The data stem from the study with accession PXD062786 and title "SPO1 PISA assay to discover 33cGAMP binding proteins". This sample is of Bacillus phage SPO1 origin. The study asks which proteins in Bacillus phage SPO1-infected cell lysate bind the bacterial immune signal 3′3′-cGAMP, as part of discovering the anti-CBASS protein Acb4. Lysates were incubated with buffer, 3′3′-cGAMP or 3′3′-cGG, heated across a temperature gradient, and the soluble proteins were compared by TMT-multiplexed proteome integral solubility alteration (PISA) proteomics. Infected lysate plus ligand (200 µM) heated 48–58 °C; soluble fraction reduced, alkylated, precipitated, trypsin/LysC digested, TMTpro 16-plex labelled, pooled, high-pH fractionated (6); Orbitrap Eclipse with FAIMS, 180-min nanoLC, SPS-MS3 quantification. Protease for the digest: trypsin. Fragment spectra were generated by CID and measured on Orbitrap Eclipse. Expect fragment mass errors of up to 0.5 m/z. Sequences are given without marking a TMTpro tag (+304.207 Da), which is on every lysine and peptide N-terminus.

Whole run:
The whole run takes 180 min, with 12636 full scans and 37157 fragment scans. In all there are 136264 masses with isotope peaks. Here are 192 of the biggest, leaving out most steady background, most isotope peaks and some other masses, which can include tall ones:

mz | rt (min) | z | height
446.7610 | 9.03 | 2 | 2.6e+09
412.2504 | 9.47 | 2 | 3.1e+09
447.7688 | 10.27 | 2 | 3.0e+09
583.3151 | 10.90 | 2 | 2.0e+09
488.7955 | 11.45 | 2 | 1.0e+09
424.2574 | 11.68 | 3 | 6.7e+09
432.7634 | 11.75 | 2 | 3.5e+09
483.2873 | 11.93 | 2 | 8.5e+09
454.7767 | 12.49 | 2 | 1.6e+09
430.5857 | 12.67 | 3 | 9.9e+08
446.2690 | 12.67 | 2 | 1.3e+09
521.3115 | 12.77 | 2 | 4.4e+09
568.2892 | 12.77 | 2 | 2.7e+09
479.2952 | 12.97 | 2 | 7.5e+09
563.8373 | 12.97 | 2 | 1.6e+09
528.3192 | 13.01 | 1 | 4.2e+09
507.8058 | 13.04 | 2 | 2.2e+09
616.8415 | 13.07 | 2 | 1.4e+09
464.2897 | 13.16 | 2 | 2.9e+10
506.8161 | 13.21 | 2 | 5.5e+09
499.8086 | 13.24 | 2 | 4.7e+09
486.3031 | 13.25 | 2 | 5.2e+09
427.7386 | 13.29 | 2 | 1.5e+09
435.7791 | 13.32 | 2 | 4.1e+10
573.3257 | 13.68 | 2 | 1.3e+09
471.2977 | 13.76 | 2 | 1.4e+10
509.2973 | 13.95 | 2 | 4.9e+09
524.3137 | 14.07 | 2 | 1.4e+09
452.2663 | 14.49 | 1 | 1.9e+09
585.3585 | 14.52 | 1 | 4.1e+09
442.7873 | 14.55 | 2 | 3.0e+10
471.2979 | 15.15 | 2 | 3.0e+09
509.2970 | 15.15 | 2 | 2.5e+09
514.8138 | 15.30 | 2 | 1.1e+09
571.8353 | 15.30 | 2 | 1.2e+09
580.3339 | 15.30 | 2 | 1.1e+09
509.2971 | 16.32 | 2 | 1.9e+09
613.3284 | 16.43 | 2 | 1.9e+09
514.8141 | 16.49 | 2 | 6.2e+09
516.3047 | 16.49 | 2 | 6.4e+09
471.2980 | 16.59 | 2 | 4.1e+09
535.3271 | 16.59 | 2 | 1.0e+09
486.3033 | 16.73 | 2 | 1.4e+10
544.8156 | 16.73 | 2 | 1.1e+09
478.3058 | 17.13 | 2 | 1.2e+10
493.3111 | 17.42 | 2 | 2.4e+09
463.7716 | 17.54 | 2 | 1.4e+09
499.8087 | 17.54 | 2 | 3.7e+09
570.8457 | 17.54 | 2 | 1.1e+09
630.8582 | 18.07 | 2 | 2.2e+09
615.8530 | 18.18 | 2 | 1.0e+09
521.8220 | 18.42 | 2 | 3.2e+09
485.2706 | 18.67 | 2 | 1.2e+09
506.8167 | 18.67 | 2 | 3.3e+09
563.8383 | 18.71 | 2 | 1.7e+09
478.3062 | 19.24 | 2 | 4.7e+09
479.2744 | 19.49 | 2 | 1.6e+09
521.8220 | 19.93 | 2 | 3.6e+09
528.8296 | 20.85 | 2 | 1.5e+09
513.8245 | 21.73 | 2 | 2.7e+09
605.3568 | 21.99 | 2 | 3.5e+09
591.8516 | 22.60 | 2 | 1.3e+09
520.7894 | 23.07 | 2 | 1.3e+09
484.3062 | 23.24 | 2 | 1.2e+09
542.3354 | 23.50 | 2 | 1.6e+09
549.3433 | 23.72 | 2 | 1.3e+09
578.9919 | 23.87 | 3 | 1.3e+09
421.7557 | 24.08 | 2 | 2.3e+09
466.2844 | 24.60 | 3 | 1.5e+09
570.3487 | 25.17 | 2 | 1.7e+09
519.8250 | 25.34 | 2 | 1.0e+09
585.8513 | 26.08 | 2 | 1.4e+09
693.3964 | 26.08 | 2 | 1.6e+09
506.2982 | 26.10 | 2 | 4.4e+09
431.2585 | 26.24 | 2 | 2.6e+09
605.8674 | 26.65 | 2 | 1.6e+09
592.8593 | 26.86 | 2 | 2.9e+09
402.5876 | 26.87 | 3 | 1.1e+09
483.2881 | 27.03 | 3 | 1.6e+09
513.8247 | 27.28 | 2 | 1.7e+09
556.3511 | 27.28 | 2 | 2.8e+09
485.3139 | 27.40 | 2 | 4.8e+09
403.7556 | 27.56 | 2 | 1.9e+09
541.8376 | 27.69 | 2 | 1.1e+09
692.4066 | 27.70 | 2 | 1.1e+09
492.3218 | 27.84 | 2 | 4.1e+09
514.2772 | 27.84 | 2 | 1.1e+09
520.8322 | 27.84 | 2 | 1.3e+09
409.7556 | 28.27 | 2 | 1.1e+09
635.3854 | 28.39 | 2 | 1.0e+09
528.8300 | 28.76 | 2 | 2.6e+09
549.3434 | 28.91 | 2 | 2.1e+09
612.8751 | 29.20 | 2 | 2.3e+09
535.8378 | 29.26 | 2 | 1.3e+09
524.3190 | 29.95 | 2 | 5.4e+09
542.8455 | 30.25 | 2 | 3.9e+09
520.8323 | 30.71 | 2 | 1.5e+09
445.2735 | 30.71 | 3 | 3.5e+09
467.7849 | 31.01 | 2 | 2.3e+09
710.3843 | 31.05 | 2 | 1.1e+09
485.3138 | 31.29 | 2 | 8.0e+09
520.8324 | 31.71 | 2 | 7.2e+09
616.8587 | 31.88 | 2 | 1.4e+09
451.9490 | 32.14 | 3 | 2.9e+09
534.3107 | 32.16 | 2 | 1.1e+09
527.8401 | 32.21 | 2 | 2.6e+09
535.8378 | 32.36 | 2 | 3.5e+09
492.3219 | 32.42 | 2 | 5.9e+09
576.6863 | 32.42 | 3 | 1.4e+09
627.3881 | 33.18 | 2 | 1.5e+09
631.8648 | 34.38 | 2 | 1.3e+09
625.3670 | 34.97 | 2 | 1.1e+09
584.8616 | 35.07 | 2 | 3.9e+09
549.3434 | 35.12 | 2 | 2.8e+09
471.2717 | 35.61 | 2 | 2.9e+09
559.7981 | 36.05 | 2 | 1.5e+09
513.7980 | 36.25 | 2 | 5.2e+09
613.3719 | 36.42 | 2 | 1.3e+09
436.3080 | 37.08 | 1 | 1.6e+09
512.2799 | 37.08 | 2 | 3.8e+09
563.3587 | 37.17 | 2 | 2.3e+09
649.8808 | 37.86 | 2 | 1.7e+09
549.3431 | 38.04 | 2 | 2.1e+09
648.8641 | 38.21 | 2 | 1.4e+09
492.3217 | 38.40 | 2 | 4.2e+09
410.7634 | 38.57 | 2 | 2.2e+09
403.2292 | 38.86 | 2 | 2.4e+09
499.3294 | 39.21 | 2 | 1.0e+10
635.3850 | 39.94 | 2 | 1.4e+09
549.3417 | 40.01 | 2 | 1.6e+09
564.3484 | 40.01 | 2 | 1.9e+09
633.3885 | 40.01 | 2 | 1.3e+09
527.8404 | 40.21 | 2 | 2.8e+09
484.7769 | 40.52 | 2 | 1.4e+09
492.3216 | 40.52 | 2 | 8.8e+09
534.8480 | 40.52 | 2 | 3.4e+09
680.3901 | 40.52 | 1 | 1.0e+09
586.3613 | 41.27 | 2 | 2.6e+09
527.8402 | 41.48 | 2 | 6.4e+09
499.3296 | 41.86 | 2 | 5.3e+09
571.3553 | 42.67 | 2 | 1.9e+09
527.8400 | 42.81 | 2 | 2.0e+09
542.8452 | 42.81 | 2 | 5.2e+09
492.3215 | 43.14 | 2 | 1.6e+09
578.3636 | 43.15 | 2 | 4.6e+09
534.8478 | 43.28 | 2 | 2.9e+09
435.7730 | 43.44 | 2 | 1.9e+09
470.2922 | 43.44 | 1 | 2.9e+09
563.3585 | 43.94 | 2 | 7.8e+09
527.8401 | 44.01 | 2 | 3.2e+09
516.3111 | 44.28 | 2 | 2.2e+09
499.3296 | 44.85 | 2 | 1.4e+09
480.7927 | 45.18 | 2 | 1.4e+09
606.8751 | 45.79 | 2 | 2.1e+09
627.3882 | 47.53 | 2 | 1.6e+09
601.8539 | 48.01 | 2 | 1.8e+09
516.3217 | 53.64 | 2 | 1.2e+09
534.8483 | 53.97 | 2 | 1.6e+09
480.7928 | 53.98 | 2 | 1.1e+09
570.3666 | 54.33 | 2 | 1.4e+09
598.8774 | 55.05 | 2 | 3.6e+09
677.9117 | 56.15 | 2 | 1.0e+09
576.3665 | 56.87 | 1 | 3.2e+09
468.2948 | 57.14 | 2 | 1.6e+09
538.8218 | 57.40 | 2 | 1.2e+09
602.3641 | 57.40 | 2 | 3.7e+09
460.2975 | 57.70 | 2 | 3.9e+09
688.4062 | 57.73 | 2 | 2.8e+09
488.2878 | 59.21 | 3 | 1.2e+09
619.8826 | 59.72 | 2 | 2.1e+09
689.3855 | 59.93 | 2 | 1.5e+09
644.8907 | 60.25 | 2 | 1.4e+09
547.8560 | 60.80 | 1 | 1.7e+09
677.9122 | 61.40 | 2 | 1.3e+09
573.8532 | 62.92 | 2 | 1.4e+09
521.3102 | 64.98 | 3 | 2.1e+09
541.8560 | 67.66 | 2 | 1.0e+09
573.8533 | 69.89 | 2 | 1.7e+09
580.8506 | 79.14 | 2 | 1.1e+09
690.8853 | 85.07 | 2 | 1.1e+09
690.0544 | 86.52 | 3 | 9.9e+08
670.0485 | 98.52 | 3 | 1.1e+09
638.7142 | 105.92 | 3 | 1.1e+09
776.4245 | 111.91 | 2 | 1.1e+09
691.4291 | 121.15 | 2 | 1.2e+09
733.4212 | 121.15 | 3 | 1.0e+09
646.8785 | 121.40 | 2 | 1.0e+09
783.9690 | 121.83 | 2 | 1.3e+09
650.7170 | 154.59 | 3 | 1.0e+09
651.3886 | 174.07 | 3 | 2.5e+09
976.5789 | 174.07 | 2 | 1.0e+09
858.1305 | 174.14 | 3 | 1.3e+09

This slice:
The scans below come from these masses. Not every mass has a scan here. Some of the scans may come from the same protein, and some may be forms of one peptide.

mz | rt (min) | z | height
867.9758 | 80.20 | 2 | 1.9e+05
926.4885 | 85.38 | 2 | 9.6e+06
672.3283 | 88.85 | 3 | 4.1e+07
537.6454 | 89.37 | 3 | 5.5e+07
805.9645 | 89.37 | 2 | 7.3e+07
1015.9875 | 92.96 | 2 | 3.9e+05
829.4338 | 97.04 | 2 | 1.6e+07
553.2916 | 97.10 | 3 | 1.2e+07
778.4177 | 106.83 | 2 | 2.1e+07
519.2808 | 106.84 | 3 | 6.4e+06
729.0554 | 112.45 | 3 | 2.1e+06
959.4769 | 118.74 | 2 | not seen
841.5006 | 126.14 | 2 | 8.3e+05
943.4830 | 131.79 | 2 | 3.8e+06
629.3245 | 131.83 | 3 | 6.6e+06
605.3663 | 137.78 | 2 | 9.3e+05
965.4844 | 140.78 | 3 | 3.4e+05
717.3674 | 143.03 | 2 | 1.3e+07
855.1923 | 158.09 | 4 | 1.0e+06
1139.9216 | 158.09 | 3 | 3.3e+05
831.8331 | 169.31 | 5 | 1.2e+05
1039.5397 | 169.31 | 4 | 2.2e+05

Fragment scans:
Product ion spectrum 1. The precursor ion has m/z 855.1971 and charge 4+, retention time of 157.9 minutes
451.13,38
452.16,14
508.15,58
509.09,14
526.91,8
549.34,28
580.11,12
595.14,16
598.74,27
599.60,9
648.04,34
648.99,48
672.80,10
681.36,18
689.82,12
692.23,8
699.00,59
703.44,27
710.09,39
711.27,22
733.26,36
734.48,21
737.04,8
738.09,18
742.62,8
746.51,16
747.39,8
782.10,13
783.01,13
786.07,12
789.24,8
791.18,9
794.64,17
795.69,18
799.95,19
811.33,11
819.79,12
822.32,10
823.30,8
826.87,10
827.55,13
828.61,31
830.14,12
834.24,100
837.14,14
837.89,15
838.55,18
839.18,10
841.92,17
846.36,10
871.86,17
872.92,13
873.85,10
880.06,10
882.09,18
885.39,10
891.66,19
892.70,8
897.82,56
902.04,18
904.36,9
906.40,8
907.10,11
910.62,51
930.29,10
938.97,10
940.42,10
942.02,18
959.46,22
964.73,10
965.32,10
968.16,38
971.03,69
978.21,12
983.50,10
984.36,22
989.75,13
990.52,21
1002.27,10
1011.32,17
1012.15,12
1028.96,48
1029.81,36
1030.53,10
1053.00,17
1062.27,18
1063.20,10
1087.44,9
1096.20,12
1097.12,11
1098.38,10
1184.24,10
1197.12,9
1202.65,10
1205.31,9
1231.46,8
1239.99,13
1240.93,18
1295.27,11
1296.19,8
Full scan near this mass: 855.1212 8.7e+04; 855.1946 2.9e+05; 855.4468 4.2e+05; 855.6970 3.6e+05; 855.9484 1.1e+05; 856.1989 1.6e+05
Peak assignments: 451.13 = y1+, 508.15 = y2+, 595.14 = y3+, 710.09 = y4+, 838.55 = y14++, 910.62 = y16++, 968.16 = y17++, 1011.32 = y18++, 828.61 = b14++, 871.86 = b15++, 1028.96 = b18++, 1239.99 = b22++, 882.09 = y15++ or y6+, 452.16 = y1+ 13C, 509.09 = y2+ 13C, 711.27 = y4+ 13C
Possible sequences:
1. GSIDDSAM[+15.9949]VVTSDGSSNIPIVIGTADSGK: highly likely
From: Tail sheath protein (9.1, B6V2P4)

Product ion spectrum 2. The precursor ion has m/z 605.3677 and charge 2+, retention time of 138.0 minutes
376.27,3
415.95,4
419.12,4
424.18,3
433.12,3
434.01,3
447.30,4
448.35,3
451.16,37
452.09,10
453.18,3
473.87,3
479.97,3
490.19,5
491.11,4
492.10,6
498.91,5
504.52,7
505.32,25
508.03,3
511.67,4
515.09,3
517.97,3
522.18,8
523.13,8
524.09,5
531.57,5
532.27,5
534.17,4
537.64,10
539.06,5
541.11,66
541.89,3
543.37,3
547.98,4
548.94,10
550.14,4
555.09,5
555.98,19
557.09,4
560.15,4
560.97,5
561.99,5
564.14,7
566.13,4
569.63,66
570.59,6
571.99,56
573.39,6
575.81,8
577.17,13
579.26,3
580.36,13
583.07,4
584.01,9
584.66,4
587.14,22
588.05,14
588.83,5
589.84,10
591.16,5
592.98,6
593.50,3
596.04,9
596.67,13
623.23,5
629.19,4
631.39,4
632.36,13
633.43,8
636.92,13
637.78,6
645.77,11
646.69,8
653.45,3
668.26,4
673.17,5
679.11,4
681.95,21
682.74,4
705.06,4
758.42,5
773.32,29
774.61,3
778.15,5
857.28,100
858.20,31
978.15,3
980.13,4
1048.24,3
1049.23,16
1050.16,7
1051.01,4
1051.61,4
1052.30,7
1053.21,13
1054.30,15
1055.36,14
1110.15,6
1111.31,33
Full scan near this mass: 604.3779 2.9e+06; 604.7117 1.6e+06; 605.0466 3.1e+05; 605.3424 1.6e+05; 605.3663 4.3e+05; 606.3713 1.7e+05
Peak assignments: no assignments
Possible sequences: unassigned

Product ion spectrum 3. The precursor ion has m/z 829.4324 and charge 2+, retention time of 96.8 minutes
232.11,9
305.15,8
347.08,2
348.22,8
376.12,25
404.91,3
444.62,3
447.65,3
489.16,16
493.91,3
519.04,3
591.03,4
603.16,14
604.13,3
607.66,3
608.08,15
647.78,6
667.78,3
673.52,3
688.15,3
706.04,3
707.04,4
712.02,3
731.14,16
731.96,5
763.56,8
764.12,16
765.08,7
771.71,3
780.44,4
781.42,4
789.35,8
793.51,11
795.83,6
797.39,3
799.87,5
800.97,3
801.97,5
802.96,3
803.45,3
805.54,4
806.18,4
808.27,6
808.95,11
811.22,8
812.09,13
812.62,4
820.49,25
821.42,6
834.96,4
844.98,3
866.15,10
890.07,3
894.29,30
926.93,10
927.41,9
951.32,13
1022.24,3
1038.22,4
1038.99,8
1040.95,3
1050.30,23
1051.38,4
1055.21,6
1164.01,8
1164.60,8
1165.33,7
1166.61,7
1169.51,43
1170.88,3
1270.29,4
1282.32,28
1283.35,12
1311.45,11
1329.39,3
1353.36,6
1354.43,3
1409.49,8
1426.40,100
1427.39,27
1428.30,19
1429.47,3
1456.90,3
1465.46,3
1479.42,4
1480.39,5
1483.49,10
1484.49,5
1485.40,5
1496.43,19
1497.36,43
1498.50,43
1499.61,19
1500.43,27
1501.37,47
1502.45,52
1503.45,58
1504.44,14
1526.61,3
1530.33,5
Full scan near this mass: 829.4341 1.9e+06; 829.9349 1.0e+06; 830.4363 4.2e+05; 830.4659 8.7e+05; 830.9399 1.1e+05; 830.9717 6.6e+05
Peak assignments: 232.11 = y2+, 347.08 = y3+, 493.91 = y4+, 608.08 = y5+, 707.04 = y6+, 764.12 = y7+, 927.41 = y8+, 1055.21 = y9+, 1169.51 = y10+, 1282.32 = y11+, 376.12 = b1+, 489.16 = b2+, 603.16 = b3+, 731.14 = b4+, 894.29 = b5+, 951.32 = b6+, 1050.30 = b7+, 1164.60 = b8+, 1311.45 = b9+, 1426.40 = b10+, 1483.49 = b11+, 591.03 = y5-NH3+, 1038.22 = y9-NH3+, 1409.49 = b10-NH3+, 1465.46 = b11-H2O+, 820.49 = precursor-H2O++, 604.13 = b3+ 13C, 731.96 = b4+ 13C, 765.08 = y7+ 13C, 1051.38 = b7+ 13C, 1283.35 = y11+ 13C, 1427.39 = b10+ 13C, 1484.49 = b11+ 13C
Possible sequences:
1. AINQYGVNFN[+0.9840]GR: almost certain
From: Tail sheath protein (9.1, B6V2P4)

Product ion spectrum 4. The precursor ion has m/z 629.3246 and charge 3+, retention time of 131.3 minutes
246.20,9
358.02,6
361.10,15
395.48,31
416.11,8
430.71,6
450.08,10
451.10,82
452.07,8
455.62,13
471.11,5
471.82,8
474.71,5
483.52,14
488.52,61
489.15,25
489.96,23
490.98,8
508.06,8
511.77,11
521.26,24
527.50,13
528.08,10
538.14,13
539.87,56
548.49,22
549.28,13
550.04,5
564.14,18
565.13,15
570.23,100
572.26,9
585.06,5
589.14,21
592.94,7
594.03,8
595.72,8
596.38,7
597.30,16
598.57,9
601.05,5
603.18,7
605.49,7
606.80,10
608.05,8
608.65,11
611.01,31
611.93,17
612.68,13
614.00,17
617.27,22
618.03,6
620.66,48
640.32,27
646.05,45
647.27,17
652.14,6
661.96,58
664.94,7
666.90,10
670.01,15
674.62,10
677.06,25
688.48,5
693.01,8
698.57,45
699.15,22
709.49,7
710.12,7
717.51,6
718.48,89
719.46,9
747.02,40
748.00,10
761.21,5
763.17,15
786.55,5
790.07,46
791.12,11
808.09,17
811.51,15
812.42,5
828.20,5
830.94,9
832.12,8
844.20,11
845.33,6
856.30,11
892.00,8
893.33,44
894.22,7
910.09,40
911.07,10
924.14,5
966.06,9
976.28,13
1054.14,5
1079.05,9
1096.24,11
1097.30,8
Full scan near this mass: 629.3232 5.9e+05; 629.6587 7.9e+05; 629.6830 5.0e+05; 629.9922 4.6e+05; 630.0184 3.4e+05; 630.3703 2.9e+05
Peak assignments: 361.10 = y3+, 589.14 = y5+, 646.05 = y6+, 747.02 = y7+, 910.09 = y8+, 455.62 = y8++, 1096.24 = y9+, 548.49 = y9++, 677.06 = b4+, 790.07 = b5+, 976.28 = b6+, 570.23 = b7++, 620.66 = b8++, 698.57 = b10++, 763.17 = b11++, 856.30 = b13++, 748.00 = y7+ 13C, 791.12 = b5+ 13C, 911.07 = y8+ 13C, 1097.30 = y9+ 13C
Possible sequences:
1. SGEVLWYTGVEDAR: almost certain
From: Tail sheath protein (9.1, B6V2P4)

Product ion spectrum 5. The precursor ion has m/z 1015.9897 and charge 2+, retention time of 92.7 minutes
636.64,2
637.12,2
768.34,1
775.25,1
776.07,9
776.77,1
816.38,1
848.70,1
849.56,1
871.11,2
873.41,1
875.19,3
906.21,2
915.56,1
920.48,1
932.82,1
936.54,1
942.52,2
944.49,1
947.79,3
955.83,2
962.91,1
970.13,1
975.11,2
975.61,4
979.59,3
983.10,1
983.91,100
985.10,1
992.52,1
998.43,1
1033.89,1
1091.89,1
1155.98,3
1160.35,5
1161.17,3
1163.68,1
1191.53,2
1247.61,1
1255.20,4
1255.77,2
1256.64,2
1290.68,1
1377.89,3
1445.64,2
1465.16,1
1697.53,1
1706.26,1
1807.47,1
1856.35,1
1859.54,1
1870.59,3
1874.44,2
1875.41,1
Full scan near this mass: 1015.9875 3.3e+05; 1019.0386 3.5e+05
Peak assignments: 637.12 = y5+, 1255.20 = y11+, 776.07 = b4+, 875.19 = b5+, 1160.35 = b8+, 1161.17 = b8+ 13C
Possible sequences:
1. ENIDVSVVSM[+15.9949]PSM[+31.9898]DR: less likely

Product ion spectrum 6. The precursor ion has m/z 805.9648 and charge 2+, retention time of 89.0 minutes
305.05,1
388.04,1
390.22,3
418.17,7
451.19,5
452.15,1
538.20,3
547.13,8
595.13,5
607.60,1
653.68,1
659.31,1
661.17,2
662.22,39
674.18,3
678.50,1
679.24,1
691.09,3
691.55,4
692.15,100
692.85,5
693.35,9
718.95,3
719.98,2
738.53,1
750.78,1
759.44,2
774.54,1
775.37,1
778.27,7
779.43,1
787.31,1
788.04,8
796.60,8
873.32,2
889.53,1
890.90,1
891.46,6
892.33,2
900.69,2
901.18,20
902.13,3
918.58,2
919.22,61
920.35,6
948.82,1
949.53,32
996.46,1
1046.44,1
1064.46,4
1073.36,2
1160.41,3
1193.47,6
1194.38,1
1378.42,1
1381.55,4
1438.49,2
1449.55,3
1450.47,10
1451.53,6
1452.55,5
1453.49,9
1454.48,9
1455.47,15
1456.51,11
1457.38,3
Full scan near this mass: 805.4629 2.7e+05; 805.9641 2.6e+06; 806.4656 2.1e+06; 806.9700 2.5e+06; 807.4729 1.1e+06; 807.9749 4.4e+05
Peak assignments: 451.19 = y1+, 538.20 = y2+, 595.13 = y3+, 692.15 = y4+, 949.53 = y7+, 1064.46 = y8+, 1193.47 = y9+, 418.17 = b1+, 547.13 = b2+, 662.22 = b3+, 919.22 = b6+, 1160.41 = b9+, 674.18 = y4-H2O+, 901.18 = b6-H2O+, 390.22 = a1+, 691.09 = a4+, 778.27 = a5+, 891.46 = a6+, 796.60 = precursor-H2O++, 452.15 = y1+ 13C, 902.13 = b6-H2O+ 13C, 920.35 = b6+ 13C, 1194.38 = y9+ 13C
Possible sequences:
1. LEDGSIPGSK: almost certain
From: Tail sheath protein (9.1, B6V2P4)

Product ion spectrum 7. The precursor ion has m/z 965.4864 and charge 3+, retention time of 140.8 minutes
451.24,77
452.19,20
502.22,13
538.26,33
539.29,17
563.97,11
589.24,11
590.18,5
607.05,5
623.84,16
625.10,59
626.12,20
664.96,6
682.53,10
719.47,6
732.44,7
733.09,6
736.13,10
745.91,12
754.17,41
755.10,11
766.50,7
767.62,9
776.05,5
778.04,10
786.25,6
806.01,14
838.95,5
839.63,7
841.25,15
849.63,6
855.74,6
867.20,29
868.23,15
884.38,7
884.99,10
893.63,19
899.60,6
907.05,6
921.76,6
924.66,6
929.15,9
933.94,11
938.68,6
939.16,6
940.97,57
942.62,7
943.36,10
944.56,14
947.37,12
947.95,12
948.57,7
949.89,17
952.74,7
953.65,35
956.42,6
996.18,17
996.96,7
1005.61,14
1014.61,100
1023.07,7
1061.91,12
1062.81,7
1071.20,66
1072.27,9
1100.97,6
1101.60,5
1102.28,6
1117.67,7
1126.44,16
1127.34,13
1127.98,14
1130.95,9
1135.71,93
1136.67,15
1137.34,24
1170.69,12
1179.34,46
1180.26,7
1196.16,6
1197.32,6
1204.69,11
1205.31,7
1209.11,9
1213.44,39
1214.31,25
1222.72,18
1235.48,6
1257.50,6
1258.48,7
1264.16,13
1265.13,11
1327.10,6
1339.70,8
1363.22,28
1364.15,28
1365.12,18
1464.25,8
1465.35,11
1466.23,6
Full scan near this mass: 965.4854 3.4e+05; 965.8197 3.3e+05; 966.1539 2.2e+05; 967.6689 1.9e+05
Peak assignments: 451.24 = y1+, 538.26 = y2+, 625.10 = y3+, 754.17 = y4+, 867.20 = y5+, 940.97 = y14++, 943.36 = b6+, 682.53 = b10++, 849.63 = b13++, 893.63 = b14++, 949.89 = b15++, 1014.61 = b16++, 1071.20 = b17++, 1135.71 = b18++, 1179.34 = b19++, 1222.72 = b20++, 607.05 = y3-H2O+, 736.13 = y4-H2O+, 1061.91 = b17-H2O++, 1126.44 = b18-H2O++, 1213.44 = b20-H2O++, 996.18 = y6+ or b7-H2O+, 452.19 = y1+ 13C, 626.12 = y3+ 13C, 755.10 = y4+ 13C, 868.23 = y5+ 13C
Possible sequences:
1. SVSDYSASYVTSM[+15.9949]SLELESSK: almost certain
From: Tail sheath protein (9.1, B6V2P4)

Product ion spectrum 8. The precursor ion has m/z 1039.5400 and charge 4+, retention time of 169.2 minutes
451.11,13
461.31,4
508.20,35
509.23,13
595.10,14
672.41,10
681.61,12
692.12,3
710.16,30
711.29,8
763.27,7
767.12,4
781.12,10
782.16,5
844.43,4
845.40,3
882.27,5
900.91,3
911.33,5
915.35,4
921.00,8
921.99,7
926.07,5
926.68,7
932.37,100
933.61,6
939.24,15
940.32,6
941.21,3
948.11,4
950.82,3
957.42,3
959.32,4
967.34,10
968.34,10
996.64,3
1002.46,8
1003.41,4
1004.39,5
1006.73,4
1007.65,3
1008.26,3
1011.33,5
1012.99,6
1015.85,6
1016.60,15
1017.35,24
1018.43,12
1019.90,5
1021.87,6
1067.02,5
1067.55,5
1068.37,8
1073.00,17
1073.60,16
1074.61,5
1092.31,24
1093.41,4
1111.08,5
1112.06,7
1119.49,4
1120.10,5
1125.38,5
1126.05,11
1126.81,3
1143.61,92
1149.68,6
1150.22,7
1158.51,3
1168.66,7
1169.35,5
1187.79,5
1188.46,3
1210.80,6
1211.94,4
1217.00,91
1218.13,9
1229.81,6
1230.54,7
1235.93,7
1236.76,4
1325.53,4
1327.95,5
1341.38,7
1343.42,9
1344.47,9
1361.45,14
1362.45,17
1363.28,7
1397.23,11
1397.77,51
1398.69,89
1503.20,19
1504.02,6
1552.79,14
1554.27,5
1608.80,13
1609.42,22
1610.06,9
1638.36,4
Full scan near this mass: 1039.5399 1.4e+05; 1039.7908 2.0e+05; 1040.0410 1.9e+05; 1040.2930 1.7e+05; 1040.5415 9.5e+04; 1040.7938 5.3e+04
Compared with scan 1, this peptide measures about 737.37 Da heavier. The peaks in common include scan 1's y1+, y2+, y3+, y4+ and y18++. Moved by the same mass, divided by the ion's charge: that scan's b18++ to 1397.77 (b25++ here), b22++ to 1608.80 (b29++ here).
Peak assignments: 451.11 = y1+, 508.20 = y2+, 595.10 = y3+, 710.16 = y4+, 781.12 = y5+, 882.27 = y6+, 939.24 = y7+, 1361.45 = y11+, 1011.33 = y18++, 967.34 = b16++, 1017.35 = b17++, 1067.55 = b18++, 1397.77 = b25++, 1503.20 = b27++, 1608.80 = b29++, 763.27 = y5-H2O+, 1344.47 = y11-NH3+, 1002.46 = y18-H2O++, 1362.45 = y25-NH3++ or y25-H2O++, 509.23 = y2+ 13C, 711.29 = y4+ 13C, 782.16 = y5+ 13C, 940.32 = y7+ 13C
Possible sequences:
1. IVHPGAYGSIDDSAM[+15.9949]VVTSDGSSNIPIVIGTADSGK: highly likely
From: Tail sheath protein (9.1, B6V2P4)

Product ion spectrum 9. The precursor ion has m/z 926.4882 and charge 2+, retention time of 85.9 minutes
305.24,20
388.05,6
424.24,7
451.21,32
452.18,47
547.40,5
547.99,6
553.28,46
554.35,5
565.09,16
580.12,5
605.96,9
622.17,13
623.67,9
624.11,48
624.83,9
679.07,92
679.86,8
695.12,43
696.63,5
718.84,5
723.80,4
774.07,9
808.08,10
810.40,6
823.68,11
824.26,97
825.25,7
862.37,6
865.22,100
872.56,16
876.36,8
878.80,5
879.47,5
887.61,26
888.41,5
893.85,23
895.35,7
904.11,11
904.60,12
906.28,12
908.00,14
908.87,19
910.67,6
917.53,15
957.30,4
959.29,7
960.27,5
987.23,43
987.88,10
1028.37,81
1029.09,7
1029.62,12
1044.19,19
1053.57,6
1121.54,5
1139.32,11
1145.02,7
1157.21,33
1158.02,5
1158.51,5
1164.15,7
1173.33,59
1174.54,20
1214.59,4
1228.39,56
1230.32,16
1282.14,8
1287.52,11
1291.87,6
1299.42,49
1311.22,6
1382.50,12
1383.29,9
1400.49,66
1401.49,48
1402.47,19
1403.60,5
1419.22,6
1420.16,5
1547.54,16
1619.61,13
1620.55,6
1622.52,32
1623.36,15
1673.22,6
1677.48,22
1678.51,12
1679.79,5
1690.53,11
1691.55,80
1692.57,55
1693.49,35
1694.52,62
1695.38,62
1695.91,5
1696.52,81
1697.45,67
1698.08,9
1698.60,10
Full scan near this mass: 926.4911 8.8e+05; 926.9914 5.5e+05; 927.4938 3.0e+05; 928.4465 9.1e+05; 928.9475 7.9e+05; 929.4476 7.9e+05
Peak assignments: 451.21 = y1+, 565.09 = y2+, 622.17 = y3+, 679.07 = y4+, 865.22 = y6+, 1028.37 = y7+, 1157.21 = y8+, 1228.39 = y9+, 1299.42 = y10+, 1400.49 = y11+, 452.18 = b1+, 553.28 = b2+, 624.11 = b3+, 695.12 = b4+, 824.26 = b5+, 987.23 = b6+, 1044.19 = b7+, 1173.33 = b8+, 1230.32 = b9+, 1287.52 = b10+, 1139.32 = y8-H2O+, 1382.50 = y11-H2O+, 959.29 = a6+, 917.53 = precursor-H2O++, 554.35 = b2+ 13C, 825.25 = b5+ 13C, 1158.02 = y8+ 13C
Possible sequences:
1. FTAAEYGEGGNK: almost certain
From: Tail sheath protein (9.1, B6V2P4)

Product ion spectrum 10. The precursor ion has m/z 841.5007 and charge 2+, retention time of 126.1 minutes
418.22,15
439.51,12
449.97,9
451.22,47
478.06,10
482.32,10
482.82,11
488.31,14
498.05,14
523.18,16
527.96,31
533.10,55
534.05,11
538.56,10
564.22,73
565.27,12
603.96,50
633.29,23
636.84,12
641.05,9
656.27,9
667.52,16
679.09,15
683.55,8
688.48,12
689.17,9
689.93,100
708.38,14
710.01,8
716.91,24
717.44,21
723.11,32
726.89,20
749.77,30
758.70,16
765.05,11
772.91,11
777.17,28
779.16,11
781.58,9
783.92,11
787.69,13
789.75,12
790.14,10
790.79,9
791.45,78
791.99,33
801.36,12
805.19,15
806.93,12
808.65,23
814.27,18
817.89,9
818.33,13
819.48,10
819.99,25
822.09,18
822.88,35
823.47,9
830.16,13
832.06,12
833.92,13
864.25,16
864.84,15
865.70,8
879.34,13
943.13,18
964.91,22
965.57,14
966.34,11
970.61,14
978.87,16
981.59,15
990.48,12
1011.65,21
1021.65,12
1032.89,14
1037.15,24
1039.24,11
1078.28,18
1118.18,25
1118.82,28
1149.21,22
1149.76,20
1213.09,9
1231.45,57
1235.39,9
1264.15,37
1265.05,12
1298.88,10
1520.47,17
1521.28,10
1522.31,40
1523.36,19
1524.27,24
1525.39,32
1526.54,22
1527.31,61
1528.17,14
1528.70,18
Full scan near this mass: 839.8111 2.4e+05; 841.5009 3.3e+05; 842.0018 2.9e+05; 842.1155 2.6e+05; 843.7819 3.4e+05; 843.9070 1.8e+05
Peak assignments: 451.22 = y1+, 564.22 = y2+, 679.09 = y3+, 864.25 = y5+, 1078.28 = y7+, 418.22 = b1+, 533.10 = b2+, 603.96 = b3+, 717.44 = b4+, 818.33 = b5+, 1231.45 = b9+, 689.17 = a4+, 534.05 = b2+ 13C, 565.27 = y2+ 13C
Possible sequences:
1. LDAITGQDIK: highly likely
From: Tail sheath protein (9.1, B6V2P4)

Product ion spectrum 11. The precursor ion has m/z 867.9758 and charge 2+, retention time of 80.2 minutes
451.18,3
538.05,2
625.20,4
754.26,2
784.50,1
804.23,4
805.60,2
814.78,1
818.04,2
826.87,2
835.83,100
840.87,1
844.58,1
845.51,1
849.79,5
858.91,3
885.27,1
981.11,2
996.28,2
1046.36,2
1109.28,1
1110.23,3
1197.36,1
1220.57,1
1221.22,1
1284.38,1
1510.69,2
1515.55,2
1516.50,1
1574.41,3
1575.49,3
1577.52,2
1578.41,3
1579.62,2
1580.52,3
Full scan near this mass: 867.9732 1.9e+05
Compared with scan 7, the neutral mass is about 1159.50 Da lighter. The peaks in common include scan 7's y1+, y3+ and y4+.
Peak assignments: 451.18 = y1+, 625.20 = y3+, 754.26 = y4+, 996.28 = y6+, 1110.23 = b7+, 1197.36 = b8+, 1284.38 = b9+, 858.91 = precursor-H2O++
Possible sequences:
1. SM[+15.9949]SLELESSK: more likely than not
From: Tail sheath protein (9.1, B6V2P4), if the peptide is right

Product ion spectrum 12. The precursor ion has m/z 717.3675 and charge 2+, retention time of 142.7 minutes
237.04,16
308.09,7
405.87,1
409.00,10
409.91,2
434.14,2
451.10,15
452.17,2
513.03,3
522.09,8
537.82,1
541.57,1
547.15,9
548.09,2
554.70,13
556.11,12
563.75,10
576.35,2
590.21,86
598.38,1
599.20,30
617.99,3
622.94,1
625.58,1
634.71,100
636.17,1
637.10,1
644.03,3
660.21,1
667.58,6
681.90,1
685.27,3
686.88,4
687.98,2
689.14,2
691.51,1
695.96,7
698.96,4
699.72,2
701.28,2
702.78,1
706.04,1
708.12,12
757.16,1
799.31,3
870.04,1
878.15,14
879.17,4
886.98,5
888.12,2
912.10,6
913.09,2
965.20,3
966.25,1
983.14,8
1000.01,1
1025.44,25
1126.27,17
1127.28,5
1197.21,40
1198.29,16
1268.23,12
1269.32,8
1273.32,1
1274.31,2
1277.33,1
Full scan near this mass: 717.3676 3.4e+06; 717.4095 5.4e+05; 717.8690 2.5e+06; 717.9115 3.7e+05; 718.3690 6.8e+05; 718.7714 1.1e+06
Peak assignments: 237.04 = y2+, 308.09 = y3+, 409.00 = y4+, 556.11 = y5+, 434.14 = b1+, 547.15 = b2+, 644.03 = b3+, 878.15 = b5+, 1025.44 = b6+, 1126.27 = b7+, 1197.21 = b8+, 1268.23 = b9+, 708.12 = precursor-H2O++, 409.91 = y4+ 13C, 548.09 = b2+ 13C, 879.17 = b5+ 13C, 1127.28 = b7+ 13C, 1198.29 = b8+ 13C, 1269.32 = b9+ 13C
Possible sequences:
1. ELPAYFTAAM[+15.9949]: almost certain
From: Tail sheath protein (9.1, B6V2P4)

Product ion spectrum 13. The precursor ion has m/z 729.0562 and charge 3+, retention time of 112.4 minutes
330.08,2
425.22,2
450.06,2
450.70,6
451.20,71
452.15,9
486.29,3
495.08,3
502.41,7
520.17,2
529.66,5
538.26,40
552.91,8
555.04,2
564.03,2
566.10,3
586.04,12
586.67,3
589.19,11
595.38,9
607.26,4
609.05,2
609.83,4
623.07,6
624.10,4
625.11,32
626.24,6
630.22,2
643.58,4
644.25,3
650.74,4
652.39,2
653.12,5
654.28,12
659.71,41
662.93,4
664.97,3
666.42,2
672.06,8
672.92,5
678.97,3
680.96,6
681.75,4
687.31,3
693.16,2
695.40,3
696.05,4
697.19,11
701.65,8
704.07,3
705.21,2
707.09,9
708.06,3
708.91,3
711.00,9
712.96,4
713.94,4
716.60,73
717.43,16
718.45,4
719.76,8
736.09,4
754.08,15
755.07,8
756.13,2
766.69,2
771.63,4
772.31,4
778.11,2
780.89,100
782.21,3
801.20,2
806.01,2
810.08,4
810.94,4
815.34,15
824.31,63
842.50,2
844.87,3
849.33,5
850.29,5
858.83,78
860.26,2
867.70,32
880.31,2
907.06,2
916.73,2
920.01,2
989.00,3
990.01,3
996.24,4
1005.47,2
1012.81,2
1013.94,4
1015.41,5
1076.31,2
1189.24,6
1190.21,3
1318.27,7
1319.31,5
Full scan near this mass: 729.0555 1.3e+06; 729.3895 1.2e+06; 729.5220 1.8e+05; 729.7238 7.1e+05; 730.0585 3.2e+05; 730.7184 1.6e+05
Compared with scan 7, the neutral mass is about 709.29 Da lighter. Recurring here: that scan's y1+, y2+, y3+ and y4+. Shifted by that mass, divided by the ion's charge: that scan's b15++ to 595.38 (b8++ here), b16++ to 659.71 (b9++ here), b17++ to 716.60 (b10++ here), b18++ to 780.89 (b11++ here), b19++ to 824.31 (b12++ here).
Peak assignments: 451.20 = y1+, 538.26 = y2+, 625.11 = y3+, 754.08 = y4+, 672.06 = y9++, 654.28 = b3+, 842.50 = b5+, 1076.31 = b7+, 595.38 = b8++, 659.71 = b9++, 716.60 = b10++, 780.89 = b11++, 824.31 = b12++, 815.34 = b12-H2O++, 858.83 = b13-H2O++, 867.70 = b13++ or y5+, 452.15 = y1+ 13C, 755.07 = y4+ 13C
Possible sequences:
1. SYVTSM[+15.9949]SLELESSK: almost certain
From: Tail sheath protein (9.1, B6V2P4)

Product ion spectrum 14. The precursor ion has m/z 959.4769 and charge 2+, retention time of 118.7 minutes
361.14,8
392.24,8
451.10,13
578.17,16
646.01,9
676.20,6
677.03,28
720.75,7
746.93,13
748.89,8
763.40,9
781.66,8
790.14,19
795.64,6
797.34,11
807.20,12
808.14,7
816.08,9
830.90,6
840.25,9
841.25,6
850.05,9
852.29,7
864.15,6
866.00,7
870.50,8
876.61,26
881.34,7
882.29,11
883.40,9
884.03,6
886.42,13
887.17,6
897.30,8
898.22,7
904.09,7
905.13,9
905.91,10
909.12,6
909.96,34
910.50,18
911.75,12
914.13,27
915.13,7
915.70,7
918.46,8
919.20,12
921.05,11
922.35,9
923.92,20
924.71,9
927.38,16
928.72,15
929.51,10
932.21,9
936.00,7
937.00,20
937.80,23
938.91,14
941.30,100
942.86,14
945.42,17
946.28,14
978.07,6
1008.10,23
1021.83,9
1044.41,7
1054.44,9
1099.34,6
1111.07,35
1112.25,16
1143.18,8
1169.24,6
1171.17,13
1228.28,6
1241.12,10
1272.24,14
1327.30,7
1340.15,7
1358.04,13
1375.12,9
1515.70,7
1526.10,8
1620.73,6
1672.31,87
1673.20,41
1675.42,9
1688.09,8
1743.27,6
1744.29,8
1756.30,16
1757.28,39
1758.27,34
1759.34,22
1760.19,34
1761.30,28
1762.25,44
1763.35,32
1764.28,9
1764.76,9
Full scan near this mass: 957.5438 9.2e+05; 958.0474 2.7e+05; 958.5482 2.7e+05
Peak assignments: 646.01 = y6+, 746.93 = y7+, 909.96 = y8+, 1241.12 = y10+, 578.17 = b3+, 677.03 = b4+, 790.14 = b5+, 1008.10 = b6+, 1171.17 = b7+, 1272.24 = b8+, 1672.31 = b12+, 1111.07 = y9-NH3+, 1112.25 = y9-NH3+ 13C, 1673.20 = b12+ 13C
Possible sequences:
1. SGEVLW[+31.9898]YTGVEDAR: about even
From: Tail sheath protein (9.1, B6V2P4), if the peptide is right

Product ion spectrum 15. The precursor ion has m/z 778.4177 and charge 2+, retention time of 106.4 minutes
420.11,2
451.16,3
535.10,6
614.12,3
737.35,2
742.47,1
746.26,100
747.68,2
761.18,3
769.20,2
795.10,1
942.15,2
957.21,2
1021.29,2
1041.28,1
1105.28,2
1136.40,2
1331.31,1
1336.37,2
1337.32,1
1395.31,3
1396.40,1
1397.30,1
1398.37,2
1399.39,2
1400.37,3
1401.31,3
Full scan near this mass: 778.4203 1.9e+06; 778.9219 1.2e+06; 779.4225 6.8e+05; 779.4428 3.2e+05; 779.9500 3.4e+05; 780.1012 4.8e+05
Peak assignments: 451.16 = y1+, 614.12 = y2+, 761.18 = y3+, 1021.29 = y5+, 535.10 = b2+, 795.10 = b4+, 942.15 = b5+, 1105.28 = b6+, 769.20 = precursor-H2O++
Possible sequences:
1. DDM[+15.9949]IFYK: highly likely

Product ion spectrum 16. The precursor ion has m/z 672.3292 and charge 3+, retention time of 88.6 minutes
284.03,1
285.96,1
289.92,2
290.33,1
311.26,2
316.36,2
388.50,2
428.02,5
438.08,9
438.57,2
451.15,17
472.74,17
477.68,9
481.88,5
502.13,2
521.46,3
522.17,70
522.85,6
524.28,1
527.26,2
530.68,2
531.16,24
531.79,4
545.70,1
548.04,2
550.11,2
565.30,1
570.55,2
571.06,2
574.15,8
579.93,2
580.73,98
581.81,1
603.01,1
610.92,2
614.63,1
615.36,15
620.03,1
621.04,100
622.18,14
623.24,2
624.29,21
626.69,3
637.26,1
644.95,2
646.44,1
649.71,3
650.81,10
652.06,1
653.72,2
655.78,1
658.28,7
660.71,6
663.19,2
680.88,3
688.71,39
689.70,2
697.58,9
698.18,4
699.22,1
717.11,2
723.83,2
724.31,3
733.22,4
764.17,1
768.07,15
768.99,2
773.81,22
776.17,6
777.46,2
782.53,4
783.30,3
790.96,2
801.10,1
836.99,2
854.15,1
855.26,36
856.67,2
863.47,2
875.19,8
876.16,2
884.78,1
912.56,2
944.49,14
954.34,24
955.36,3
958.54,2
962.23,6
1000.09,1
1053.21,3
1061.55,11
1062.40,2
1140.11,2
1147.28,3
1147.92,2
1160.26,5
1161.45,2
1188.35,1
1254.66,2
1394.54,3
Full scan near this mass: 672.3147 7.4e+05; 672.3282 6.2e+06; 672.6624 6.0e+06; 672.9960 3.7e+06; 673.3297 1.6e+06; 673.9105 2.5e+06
Peak assignments: 621.04 = y5+, 768.07 = y6+, 855.26 = y7+, 428.02 = y7++, 954.34 = y8+, 477.68 = y8++, 1053.21 = y9+, 776.17 = b4+, 875.19 = b5+, 438.08 = b5++, 962.23 = b6+, 1061.55 = b7+, 580.73 = b8++, 624.29 = b9++, 1394.54 = b10+, 697.58 = b10++, 863.47 = b13++, 944.49 = b6-H2O+, 522.17 = b7-H2O++, 615.36 = b9-H2O++, 688.71 = b10-H2O++, 531.16 = b7++ or b2-NH3+, 622.18 = y5+ 13C, 768.99 = y6+ 13C, 876.16 = b5+ 13C, 955.36 = y8+ 13C, 1062.40 = b7+ 13C
Possible sequences:
1. ENIDVSVVSM[+15.9949]PSM[+15.9949]DR: almost certain

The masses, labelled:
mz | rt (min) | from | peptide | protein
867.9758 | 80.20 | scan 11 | SM[+15.9949]SLELESSK (uncertain) | Tail sheath protein (B6V2P4), if the peptide is right
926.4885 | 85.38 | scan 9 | FTAAEYGEGGNK | Tail sheath protein (B6V2P4)
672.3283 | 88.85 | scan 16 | ENIDVSVVSM[+15.9949]PSM[+15.9949]DR | -
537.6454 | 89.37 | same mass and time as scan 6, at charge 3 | LEDGSIPGSK | Tail sheath protein (B6V2P4)
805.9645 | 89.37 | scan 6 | LEDGSIPGSK | Tail sheath protein (B6V2P4)
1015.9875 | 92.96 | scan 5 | ENIDVSVVSM[+15.9949]PSM[+31.9898]DR (only a guess) | -
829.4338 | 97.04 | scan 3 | AINQYGVNFN[+0.9840]GR | Tail sheath protein (B6V2P4)
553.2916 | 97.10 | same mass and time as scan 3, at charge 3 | AINQYGVNFN[+0.9840]GR | Tail sheath protein (B6V2P4)
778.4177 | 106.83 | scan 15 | DDM[+15.9949]IFYK | -
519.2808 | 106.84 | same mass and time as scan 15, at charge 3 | DDM[+15.9949]IFYK | -
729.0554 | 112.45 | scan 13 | SYVTSM[+15.9949]SLELESSK | Tail sheath protein (B6V2P4)
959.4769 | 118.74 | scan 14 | SGEVLW[+31.9898]YTGVEDAR (only a guess) | Tail sheath protein (B6V2P4), if the peptide is right
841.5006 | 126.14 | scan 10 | LDAITGQDIK | Tail sheath protein (B6V2P4)
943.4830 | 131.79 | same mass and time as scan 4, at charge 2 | SGEVLWYTGVEDAR | Tail sheath protein (B6V2P4)
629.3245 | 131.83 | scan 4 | SGEVLWYTGVEDAR | Tail sheath protein (B6V2P4)
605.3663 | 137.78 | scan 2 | unlabelled | -
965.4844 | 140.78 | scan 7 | SVSDYSASYVTSM[+15.9949]SLELESSK | Tail sheath protein (B6V2P4)
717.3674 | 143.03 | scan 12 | ELPAYFTAAM[+15.9949] | Tail sheath protein (B6V2P4)
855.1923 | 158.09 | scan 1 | GSIDDSAM[+15.9949]VVTSDGSSNIPIVIGTADSGK | Tail sheath protein (B6V2P4)
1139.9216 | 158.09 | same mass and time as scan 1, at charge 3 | GSIDDSAM[+15.9949]VVTSDGSSNIPIVIGTADSGK | Tail sheath protein (B6V2P4)
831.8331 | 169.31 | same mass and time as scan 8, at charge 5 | IVHPGAYGSIDDSAM[+15.9949]VVTSDGSSNIPIVIGTADSGK | Tail sheath protein (B6V2P4)
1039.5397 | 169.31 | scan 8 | IVHPGAYGSIDDSAM[+15.9949]VVTSDGSSNIPIVIGTADSGK | Tail sheath protein (B6V2P4)

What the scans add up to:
- Scans 1, 3, 4, 6, 7, 8, 9, 10, 12 and 13: 10 peptides of Tail sheath protein (9.1, B6V2P4). These scans cover residues 2-13, 15-64, 113-124, 129-138, 221-251 and 389-398 of its 571 residues. Scans 11 and 14 may belong here too.